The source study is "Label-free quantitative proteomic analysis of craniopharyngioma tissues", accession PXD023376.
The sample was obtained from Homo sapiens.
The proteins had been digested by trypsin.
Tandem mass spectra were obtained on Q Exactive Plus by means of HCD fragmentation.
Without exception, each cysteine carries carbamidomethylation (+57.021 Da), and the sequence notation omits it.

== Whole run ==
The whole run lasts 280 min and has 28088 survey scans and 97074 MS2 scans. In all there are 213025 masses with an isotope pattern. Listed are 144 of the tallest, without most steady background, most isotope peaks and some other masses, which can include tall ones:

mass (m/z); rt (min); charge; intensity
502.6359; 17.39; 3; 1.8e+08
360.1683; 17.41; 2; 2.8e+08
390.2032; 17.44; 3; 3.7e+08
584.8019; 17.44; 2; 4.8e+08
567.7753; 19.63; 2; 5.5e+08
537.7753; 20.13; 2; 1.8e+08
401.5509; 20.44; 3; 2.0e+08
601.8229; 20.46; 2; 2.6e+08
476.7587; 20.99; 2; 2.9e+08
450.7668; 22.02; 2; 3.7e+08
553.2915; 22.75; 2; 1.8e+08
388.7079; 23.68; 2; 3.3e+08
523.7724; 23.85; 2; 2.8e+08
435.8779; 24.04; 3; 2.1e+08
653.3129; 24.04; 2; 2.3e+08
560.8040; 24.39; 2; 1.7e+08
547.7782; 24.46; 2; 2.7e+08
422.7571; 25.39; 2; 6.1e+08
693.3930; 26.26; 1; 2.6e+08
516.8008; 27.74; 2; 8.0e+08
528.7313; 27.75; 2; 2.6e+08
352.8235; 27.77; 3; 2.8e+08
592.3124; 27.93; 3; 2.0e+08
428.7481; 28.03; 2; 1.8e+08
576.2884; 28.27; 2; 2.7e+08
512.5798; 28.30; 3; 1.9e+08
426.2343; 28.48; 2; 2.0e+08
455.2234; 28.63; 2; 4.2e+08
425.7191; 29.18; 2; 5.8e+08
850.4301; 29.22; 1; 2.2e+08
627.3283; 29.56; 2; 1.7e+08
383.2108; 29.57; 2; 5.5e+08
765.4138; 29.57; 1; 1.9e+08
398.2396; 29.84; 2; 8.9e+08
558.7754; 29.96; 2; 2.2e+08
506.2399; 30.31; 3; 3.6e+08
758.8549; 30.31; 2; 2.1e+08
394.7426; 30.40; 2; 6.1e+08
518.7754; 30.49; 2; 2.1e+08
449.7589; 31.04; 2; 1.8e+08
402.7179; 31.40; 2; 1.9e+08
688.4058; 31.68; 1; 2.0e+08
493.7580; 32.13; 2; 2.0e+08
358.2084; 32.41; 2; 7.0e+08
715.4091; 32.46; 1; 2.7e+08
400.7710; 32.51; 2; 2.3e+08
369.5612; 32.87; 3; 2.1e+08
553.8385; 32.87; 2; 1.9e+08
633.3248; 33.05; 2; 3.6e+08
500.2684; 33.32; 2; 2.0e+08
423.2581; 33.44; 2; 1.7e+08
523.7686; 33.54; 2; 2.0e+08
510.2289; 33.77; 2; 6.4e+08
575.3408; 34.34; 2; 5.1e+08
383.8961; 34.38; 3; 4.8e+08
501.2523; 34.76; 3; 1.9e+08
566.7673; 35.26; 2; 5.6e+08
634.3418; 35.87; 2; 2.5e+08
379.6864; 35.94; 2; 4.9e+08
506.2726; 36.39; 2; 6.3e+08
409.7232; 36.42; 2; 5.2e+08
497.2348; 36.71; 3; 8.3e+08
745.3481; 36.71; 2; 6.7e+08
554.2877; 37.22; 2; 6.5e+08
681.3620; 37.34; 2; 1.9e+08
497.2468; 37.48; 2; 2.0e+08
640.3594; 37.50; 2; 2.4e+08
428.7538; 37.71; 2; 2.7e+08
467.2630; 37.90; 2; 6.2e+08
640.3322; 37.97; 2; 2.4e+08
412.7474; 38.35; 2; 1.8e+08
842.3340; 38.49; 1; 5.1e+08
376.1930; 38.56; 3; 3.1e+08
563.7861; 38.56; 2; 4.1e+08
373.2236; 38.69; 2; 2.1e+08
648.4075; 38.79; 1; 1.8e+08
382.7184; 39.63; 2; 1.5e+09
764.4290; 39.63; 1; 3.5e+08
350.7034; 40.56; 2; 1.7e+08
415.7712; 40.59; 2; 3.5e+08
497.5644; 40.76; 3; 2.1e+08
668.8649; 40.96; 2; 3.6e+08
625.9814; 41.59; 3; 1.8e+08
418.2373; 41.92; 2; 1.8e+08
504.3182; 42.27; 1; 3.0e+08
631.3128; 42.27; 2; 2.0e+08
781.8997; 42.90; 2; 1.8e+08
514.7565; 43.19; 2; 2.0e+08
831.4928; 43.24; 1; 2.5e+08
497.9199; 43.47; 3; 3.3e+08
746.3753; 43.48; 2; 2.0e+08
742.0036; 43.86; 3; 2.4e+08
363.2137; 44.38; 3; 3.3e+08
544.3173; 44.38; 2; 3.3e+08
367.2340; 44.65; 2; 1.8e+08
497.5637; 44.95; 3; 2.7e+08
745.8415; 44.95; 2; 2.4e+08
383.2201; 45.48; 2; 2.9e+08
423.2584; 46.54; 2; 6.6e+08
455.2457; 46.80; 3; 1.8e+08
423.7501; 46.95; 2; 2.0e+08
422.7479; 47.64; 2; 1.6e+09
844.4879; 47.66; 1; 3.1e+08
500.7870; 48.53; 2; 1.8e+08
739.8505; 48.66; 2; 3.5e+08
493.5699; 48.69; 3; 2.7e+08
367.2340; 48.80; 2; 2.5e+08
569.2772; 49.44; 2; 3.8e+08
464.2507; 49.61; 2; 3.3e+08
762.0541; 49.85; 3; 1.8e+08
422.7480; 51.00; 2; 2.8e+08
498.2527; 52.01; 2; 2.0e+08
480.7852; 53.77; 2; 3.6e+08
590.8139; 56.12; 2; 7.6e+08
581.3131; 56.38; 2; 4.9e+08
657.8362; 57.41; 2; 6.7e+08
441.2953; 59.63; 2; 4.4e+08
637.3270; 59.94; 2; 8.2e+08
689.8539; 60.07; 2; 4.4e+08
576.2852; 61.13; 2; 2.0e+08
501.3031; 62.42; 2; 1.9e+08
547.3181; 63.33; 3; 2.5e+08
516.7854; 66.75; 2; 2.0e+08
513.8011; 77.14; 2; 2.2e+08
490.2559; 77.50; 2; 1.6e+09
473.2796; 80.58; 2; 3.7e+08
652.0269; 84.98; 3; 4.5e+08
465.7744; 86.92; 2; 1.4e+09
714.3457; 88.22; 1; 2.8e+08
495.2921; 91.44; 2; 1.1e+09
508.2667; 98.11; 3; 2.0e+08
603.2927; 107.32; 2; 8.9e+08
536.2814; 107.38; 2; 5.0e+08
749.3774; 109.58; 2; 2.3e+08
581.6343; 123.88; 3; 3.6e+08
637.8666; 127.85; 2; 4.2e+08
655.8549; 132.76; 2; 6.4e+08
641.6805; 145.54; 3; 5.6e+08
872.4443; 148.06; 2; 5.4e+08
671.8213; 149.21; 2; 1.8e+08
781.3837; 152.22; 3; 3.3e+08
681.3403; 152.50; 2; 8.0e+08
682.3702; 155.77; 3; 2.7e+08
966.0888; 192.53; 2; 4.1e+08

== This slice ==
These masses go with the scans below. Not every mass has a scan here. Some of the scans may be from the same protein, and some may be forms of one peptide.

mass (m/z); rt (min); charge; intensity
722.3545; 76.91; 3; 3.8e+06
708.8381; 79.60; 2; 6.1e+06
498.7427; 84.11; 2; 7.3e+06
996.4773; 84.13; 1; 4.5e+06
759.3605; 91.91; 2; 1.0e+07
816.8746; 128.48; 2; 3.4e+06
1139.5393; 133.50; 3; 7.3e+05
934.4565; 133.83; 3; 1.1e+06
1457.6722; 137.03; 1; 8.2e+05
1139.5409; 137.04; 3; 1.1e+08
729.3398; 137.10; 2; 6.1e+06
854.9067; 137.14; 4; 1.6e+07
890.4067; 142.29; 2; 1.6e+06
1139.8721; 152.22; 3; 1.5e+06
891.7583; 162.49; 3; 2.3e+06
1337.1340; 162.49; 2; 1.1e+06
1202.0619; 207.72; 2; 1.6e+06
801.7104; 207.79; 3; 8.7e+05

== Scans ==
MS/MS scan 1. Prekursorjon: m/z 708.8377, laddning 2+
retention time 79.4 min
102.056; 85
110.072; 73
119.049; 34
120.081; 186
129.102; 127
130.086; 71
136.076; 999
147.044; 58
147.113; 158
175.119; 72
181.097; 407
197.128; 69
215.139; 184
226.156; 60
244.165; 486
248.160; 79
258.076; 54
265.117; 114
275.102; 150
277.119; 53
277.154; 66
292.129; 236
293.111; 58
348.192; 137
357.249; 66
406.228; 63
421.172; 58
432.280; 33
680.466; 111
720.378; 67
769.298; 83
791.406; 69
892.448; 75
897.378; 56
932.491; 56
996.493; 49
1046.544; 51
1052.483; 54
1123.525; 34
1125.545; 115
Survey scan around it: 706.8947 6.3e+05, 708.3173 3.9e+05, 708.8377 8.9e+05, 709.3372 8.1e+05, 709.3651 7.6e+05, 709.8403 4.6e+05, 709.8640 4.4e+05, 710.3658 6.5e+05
Matches:
  YQEFEEAYIPK [99%]
From: Somatotropin (GH1, P01241)
Annotated peaks:
- y1+, 147.113
- y2+, 244.165
- y3+, 357.249
- y8+, 996.493
- y9+, 1125.545
- b2+, 292.129
- b3+, 421.172
- y1-H2O+, 129.102
- y1-NH3+, 130.086
- y2-H2O+, 226.156
- b2-NH3+, 275.102
- EF internal, 277.119
- YI internal, 277.154
- AYI internal, 348.192
- Imm-E, 102.056
- Imm-F, 120.081
- Imm-Y, 136.076

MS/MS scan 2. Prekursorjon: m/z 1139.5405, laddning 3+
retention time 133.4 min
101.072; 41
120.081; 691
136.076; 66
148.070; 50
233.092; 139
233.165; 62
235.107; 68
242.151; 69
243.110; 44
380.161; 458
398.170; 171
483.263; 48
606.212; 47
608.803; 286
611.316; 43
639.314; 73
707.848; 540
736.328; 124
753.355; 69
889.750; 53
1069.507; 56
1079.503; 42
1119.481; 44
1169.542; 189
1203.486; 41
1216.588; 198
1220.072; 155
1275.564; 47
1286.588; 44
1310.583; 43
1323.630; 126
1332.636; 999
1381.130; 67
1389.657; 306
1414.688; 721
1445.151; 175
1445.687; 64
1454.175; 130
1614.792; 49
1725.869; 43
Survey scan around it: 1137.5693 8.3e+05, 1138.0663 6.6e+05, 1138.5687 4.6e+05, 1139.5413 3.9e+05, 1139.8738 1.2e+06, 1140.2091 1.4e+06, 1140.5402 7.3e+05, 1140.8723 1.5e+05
Matches:
  YSFLQNPQTSLCFSESIPTPSNREETQQK [90%]
From: Somatotropin (GH1, P01241)
Annotated peaks:
- y10+, 1216.588
- y10++, 608.803
- y12+, 1414.688
- y12++, 707.848
- y14+, 1614.792
- y18++, 1069.507
- y20++, 1169.542
- y21++, 1220.072
- y23++, 1332.636
- y24++, 1389.657
- b3+, 398.170
- b5+, 639.314
- b6+, 753.355
- b9+, 1079.503
- y15-H2O+, 1725.869
- y23-H2O++, 1323.630
- y24-NH3++, 1381.130
- y25-NH3++, 1445.151
- b2-H2O+, 233.092
- b3-H2O+, 380.161
- b6-NH3+, 736.328
- a5+, 611.316
- SF internal, 235.107
- LQ internal, 242.151
- QN internal, 243.110
- Imm-Q, 101.072
- Imm-F, 120.081
- Imm-Y, 136.076

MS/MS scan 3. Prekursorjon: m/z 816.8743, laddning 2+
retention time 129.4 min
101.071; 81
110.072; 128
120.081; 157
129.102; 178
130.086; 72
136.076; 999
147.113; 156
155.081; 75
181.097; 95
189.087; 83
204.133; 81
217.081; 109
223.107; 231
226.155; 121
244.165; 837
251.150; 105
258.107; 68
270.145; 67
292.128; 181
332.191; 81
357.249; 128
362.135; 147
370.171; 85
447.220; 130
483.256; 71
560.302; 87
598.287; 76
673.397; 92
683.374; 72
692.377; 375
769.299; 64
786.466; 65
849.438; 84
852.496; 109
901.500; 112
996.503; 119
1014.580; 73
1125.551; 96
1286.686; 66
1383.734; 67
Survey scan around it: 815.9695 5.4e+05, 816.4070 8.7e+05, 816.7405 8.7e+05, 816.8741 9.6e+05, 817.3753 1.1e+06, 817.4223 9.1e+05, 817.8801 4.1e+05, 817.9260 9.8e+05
Relative to scan 1, this peptide measures about 216.07 Da heavier. Recurring here: that scan's y1+, y2+, y3+, y8+ and y9+.
Matches:
  DTYQEFEEAYIPK [99%]
From: Somatotropin (GH1, P01241)
Annotated peaks:
- y1+, 147.113
- y2+, 244.165
- y3+, 357.249
- y7+, 849.438
- y8+, 996.503
- y9+, 1125.551
- b2+, 217.081
- y1-H2O+, 129.102
- y1-NH3+, 130.086
- y2-H2O+, 226.155
- b3-H2O+, 362.135
- a2+, 189.087
- QE internal, 258.107
- YQ internal, 292.128
- Imm-Q, 101.071
- Imm-F, 120.081
- Imm-Y, 136.076

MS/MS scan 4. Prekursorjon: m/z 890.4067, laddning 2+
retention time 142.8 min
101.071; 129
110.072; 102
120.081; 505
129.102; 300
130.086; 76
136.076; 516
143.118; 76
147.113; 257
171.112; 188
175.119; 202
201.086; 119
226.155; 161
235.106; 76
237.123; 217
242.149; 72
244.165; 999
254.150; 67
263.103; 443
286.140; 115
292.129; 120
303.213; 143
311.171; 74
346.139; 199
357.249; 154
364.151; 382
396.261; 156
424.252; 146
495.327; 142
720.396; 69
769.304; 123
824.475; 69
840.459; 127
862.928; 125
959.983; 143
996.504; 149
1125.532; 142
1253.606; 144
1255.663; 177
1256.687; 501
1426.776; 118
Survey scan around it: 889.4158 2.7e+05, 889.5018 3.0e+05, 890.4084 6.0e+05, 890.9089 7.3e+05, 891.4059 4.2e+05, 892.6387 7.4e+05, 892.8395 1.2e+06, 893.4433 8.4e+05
Relative to scan 3, this peptide measures about 147.06 Da heavier. The peaks in common include scan 3's y1+, y2+, y3+ and y8+. Moved by the same mass: that scan's b2+ to 364.151 (b3+ here).
Matches:
  FDTYQEFEEAYIPK [99%]
From: Somatotropin (GH1, P01241)
Annotated peaks:
- y1+, 147.113
- y2+, 244.165
- y3+, 357.249
- y6+, 720.396
- y8+, 996.504
- y10+, 1253.606
- b2+, 263.103
- b3+, 364.151
- y1-H2O+, 129.102
- y1-NH3+, 130.086
- y2-H2O+, 226.155
- b3-H2O+, 346.139
- a2+, 235.106
- EA internal, 201.086
- YQ internal, 292.129
- Imm-Q, 101.071
- Imm-F, 120.081
- Imm-Y, 136.076

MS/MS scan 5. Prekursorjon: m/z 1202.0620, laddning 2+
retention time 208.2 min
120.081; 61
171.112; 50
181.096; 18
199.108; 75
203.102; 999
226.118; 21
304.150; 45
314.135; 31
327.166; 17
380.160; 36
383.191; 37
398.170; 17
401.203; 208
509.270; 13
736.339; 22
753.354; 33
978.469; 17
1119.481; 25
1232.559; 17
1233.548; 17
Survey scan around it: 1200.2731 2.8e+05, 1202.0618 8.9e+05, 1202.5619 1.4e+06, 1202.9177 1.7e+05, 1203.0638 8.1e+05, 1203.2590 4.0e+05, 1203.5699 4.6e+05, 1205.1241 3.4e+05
Compared with scan 2, this peptide measures about 1013.49 Da lighter. Recurring here: scan 2's b3+ and b6+. Moved by the same mass: scan 2's y10+ to 203.102 (y2+ here), y12+ to 401.203 (y4+ here).
Matches:
  YSFLQNPQTSLCFSESIPTPS [90%]
From: Somatotropin (GH1, P01241) (or a close relative)
Annotated peaks:
- y2+, 203.102
- y3+, 304.150
- y4+, 401.203
- b3+, 398.170
- b6+, 753.354
- b8+, 978.469
- y4-H2O+, 383.191
- b3-H2O+, 380.160
- PT-CO internal, 171.112
- PT-H2O internal, 181.096
- PT internal, 199.108
- PQ internal, 226.118
- PQT internal, 327.166
- Imm-F, 120.081

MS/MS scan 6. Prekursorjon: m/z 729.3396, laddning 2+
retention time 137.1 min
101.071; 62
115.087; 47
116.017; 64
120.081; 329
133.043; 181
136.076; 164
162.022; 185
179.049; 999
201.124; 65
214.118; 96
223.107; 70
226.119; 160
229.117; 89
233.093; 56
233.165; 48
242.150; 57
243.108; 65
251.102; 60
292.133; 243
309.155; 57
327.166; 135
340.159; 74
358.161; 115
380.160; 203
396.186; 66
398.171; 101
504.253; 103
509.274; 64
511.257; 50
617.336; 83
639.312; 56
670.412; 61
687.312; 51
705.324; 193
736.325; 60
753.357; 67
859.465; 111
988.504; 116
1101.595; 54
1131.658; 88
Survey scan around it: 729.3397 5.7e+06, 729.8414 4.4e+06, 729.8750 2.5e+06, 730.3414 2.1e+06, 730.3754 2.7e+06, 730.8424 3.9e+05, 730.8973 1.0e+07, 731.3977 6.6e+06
Relative to scan 2, the neutral mass is about 1958.94 Da lighter. Recurring here: that scan's b3+, b5+ and b6+.
Matches:
  YSFLQNPQTSLC [99%]
From: Somatotropin (GH1, P01241) (or a close relative)
Annotated peaks:
- y1+, 179.049
- y2+, 292.133
- y6+, 705.324
- b2+, 251.102
- b3+, 398.171
- b4+, 511.257
- b5+, 639.312
- b6+, 753.357
- y6-H2O+, 687.312
- b2-H2O+, 233.093
- b3-H2O+, 380.160
- b6-NH3+, 736.325
- a2+, 223.107
- SL internal, 201.124
- PQ internal, 226.119
- LQ internal, 242.150
- QN internal, 243.108
- PQT-H2O internal, 309.155
- PQT internal, 327.166
- QNP internal, 340.159
- Imm-Q, 101.071
- Imm-F, 120.081
- Imm-C(cam), 133.043
- Imm-Y, 136.076

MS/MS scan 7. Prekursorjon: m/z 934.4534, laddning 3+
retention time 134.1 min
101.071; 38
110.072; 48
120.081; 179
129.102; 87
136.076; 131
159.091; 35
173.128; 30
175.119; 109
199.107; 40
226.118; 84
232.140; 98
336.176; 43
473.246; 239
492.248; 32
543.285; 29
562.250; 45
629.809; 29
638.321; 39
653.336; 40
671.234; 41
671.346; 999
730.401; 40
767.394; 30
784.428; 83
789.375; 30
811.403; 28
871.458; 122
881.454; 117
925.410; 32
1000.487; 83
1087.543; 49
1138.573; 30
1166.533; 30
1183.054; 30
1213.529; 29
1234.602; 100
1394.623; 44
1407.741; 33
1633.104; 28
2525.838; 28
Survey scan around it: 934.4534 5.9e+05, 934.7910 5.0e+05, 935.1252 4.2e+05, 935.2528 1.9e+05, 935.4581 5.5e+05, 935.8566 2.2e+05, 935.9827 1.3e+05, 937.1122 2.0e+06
Matches:
  KYSFLQNPQTSLCFSESIPTPSNR [99%]
From: Somatotropin (GH1, P01241) (or a close relative)
Annotated peaks:
- y1+, 175.119
- y4+, 473.246
- y6+, 671.346
- y6++, 336.176
- y7+, 784.428
- y8+, 871.458
- y9+, 1000.487
- y10+, 1087.543
- y11+, 1234.602
- y12+, 1394.623
- y20++, 1138.573
- b6+, 767.394
- b7+, 881.454
- b12+, 1407.741
- y6-H2O+, 653.336
- y9-NH3++, 492.248
- y14-NH3++, 789.375
- PT internal, 199.107
- PQ internal, 226.118
- Imm-Q, 101.071
- Imm-F, 120.081
- Imm-Y, 136.076

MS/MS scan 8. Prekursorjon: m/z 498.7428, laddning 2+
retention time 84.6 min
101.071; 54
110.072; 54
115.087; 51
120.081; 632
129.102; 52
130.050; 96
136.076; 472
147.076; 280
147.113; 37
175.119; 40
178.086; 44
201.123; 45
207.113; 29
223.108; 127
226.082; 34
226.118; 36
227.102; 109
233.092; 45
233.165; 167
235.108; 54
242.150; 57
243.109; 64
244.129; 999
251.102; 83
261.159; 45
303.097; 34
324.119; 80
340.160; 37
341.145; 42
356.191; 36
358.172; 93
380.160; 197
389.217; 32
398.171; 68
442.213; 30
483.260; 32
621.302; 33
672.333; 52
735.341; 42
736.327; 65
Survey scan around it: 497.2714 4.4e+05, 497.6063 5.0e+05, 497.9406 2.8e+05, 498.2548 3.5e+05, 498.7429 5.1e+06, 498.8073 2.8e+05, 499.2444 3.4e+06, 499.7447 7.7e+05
Relative to scan 6, this peptide measures about 461.19 Da lighter. The peaks in common include scan 6's b2+ and b3+. Shifted by that mass: that scan's y6+ to 244.129 (y2+ here).
Matches:
  YSFLQNPQ [99%]
From: Somatotropin (GH1, P01241) (or a close relative)
Annotated peaks:
- y1+, 147.076
- y2+, 244.129
- y3+, 358.172
- b2+, 251.102
- b3+, 398.171
- y1-NH3+, 130.050
- y2-H2O+, 226.118
- y2-NH3+, 227.102
- y3-H2O+, 340.160
- y3-NH3+, 341.145
- b2-H2O+, 233.092
- b3-H2O+, 380.160
- b5-H2O+, 621.302
- b6-H2O+, 735.341
- b6-NH3+, 736.327
- a2+, 223.108
- SF-CO internal, 207.113
- FL-CO internal, 233.165
- SF internal, 235.108
- LQ internal, 242.150
- QN internal, 243.109
- FL internal, 261.159
- LQN internal, 356.191
- FLQ internal, 389.217
- Imm-Q, 101.071
- Imm-F, 120.081
- Imm-Y, 136.076

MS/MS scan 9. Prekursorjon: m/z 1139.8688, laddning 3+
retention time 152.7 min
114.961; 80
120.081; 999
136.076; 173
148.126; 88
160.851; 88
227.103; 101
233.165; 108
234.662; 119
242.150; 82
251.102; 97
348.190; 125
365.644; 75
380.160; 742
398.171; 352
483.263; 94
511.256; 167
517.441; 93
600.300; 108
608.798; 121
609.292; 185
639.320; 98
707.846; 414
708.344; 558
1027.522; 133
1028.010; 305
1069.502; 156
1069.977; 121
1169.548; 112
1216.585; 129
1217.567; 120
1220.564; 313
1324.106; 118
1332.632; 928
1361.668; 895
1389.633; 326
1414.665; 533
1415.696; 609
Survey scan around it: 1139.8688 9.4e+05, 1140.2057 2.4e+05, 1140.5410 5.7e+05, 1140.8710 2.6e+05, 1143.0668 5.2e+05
Matches:
  YSFLQNPQTSLCFSESIPTPSNREETQQK as its M+1 isotope [10%]
  YSFLQN[Deamidated]PQTSLCFSESIPTPSNREETQQK [10%]
  YSFLQNPQTSLCFSESIPTPSN[Deamidated]REETQQK [10%]
From: Somatotropin (GH1, P01241), if the peptide is right
Annotated peaks (first sequence):
- y10+, 1216.585
- y10++, 608.798
- y12+, 1414.665
- y12++, 707.846
- y18++, 1069.502
- y20++, 1169.548
- y23++, 1332.632
- y24++, 1389.633
- b2+, 251.102
- b3+, 398.171
- b4+, 511.256
- b5+, 639.320
- y23-NH3++, 1324.106
- b3-H2O+, 380.160
- a4+, 483.263
- LQ internal, 242.150
- SFL internal, 348.190
- Imm-F, 120.081
- Imm-Y, 136.076
- y12++ 13C, 708.344

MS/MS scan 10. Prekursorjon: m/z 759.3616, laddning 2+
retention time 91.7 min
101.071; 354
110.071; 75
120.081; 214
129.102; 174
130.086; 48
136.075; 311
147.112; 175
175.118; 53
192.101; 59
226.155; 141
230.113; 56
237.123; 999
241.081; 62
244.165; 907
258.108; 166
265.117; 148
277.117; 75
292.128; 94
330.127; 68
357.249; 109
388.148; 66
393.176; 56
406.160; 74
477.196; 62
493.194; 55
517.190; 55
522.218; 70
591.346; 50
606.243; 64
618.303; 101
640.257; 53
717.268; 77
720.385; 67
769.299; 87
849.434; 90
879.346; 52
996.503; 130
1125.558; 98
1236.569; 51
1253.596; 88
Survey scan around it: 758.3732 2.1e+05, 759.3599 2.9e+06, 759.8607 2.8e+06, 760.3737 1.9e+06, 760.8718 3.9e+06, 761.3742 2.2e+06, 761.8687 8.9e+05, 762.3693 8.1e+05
Against scan 1, the neutral mass is about 101.05 Da heavier. Shared peaks include scan 1's y1+, y2+, y3+ and y8+. Moved by the same mass: that scan's b2+ to 393.176 (b3+ here), b3+ to 522.218 (b4+ here).
Matches:
  TYQEFEEAYIPK [99%]
From: Somatotropin (GH1, P01241)
Annotated peaks:
- y1+, 147.112
- y2+, 244.165
- y3+, 357.249
- y5+, 591.346
- y6+, 720.385
- y7+, 849.434
- y8+, 996.503
- y10+, 1253.596
- b2+, 265.117
- b3+, 393.176
- b4+, 522.218
- y1-H2O+, 129.102
- y1-NH3+, 130.086
- y2-H2O+, 226.155
- y10-NH3+, 1236.569
- y10-H2O++, 618.303
- a2+, 237.123
- QE-CO internal, 230.113
- QE internal, 258.108
- EF internal, 277.117
- YQ internal, 292.128
- EEA internal, 330.127
- EFE-H2O internal, 388.148
- EFE internal, 406.160
- FEEA internal, 477.196
- EEAY internal, 493.194
- Imm-Q, 101.071
- Imm-F, 120.081
- Imm-Y, 136.075

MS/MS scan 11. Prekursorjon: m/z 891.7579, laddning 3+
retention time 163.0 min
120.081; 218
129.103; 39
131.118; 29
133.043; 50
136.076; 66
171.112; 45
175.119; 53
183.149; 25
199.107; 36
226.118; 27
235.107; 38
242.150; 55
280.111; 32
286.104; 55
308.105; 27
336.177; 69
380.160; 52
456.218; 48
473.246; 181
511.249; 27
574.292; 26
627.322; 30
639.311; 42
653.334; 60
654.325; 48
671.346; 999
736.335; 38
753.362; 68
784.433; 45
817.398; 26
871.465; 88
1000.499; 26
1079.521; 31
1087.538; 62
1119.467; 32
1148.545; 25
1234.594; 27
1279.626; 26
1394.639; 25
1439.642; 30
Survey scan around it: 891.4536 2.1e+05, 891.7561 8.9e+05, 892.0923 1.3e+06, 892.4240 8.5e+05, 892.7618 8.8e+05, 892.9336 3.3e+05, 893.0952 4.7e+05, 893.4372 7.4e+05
Compared with scan 7, the neutral mass is about 128.09 Da lighter. Shared peaks include scan 7's y6+, y6++, y7+, y8+, y9+, y10+, y11+ and y12+. Shifted by that mass: that scan's b6+ to 639.311 (b5+ here), b7+ to 753.362 (b6+ here).
Matches:
  YSFLQNPQTSLCFSESIPTPSNR [99%]
From: Somatotropin (GH1, P01241) (or a close relative)
Annotated peaks:
- y1+, 175.119
- y4+, 473.246
- y5+, 574.292
- y6+, 671.346
- y6++, 336.177
- y7+, 784.433
- y8+, 871.465
- y9+, 1000.499
- y10+, 1087.538
- y11+, 1234.594
- y12+, 1394.639
- b4+, 511.249
- b5+, 639.311
- b6+, 753.362
- b9+, 1079.521
- b11+, 1279.626
- b12+, 1439.642
- y4-NH3+, 456.218
- y6-H2O+, 653.334
- y6-NH3+, 654.325
- b3-H2O+, 380.160
- b6-NH3+, 736.335
- b10-H2O+, 1148.545
- PT-CO internal, 171.112
- PT internal, 199.107
- PQ internal, 226.118
- SF internal, 235.107
- LQ internal, 242.150
- CF-CO internal, 280.111
- CF internal, 308.105
- Imm-F, 120.081
- Imm-C(cam), 133.043
- Imm-Y, 136.076

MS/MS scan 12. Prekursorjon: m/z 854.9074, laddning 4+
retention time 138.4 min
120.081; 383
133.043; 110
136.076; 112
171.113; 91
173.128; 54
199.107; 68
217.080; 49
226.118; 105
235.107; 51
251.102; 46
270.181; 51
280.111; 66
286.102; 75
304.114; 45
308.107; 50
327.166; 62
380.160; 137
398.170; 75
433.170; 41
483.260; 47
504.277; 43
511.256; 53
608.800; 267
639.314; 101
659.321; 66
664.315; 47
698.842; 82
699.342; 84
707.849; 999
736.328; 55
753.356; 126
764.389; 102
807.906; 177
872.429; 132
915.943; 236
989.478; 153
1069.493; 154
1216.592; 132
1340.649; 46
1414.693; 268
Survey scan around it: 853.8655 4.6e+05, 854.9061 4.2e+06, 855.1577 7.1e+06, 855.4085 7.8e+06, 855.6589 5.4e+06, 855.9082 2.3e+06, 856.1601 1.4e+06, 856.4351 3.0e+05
Same neutral mass as scan 2, at another charge, but 5 min later. Recurring here: scan 2's b3+, b5+, b6+, y10+, y10++, y12+, y12++ and y18++.
Matches:
  YSFLQNPQTSLCFSESIPTPSNREETQQK [99%]
From: Somatotropin (GH1, P01241)
Annotated peaks:
- y4+, 504.277
- y10+, 1216.592
- y10++, 608.800
- y11++, 659.321
- y12+, 1414.693
- y12++, 707.849
- y13++, 764.389
- y14++, 807.906
- y15++, 872.429
- y16++, 915.943
- y17++, 989.478
- y18++, 1069.493
- b2+, 251.102
- b3+, 398.170
- b4+, 511.256
- b5+, 639.314
- b6+, 753.356
- y12-H2O++, 698.842
- y12-NH3++, 699.342
- b3-H2O+, 380.160
- b6-NH3+, 736.328
- a4+, 483.260
- PT-CO internal, 171.113
- PT internal, 199.107
- SE internal, 217.080
- PQ internal, 226.118
- SF internal, 235.107
- CF-CO internal, 280.111
- SES-H2O internal, 286.102
- SES internal, 304.114
- CF internal, 308.107
- PQT internal, 327.166
- Imm-F, 120.081
- Imm-C(cam), 133.043
- Imm-Y, 136.076

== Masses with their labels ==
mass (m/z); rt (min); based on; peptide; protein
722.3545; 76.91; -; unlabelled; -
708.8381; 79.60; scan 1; YQEFEEAYIPK; GH1
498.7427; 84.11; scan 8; YSFLQNPQ; GH1 (or a close relative)
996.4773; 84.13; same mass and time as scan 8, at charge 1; YSFLQNPQ; GH1 (or a close relative)
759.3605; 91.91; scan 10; TYQEFEEAYIPK; GH1
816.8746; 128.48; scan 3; DTYQEFEEAYIPK; GH1
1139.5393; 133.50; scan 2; YSFLQNPQTSLCFSESIPTPSNREETQQK; GH1
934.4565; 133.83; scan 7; KYSFLQNPQTSLCFSESIPTPSNR; GH1 (or a close relative)
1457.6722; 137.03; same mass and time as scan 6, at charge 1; YSFLQNPQTSLC; GH1 (or a close relative)
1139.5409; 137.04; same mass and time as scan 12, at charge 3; YSFLQNPQTSLCFSESIPTPSNREETQQK; GH1
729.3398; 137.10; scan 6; YSFLQNPQTSLC; GH1 (or a close relative)
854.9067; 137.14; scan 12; YSFLQNPQTSLCFSESIPTPSNREETQQK; GH1
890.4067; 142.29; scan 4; FDTYQEFEEAYIPK; GH1
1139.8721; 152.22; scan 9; YSFLQNPQTSLCFSESIPTPSNREETQQK as its M+1 isotope (only a guess); GH1, if the peptide is right
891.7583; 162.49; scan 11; YSFLQNPQTSLCFSESIPTPSNR; GH1 (or a close relative)
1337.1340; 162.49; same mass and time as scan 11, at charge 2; YSFLQNPQTSLCFSESIPTPSNR; GH1 (or a close relative)
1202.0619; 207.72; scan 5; YSFLQNPQTSLCFSESIPTPS; GH1 (or a close relative)
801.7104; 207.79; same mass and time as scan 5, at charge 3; YSFLQNPQTSLCFSESIPTPS; GH1 (or a close relative)

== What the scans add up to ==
- Scans 1, 2, 3, 4, 5, 6, 7, 8, 10, 11 and 12: 10 peptides of Somatotropin (GH1, P01241). These scans cover residues 51-64 and 67-96 of its 217 residues. 5 of the peptides could also come from a close relative. Scan 9 may belong here too.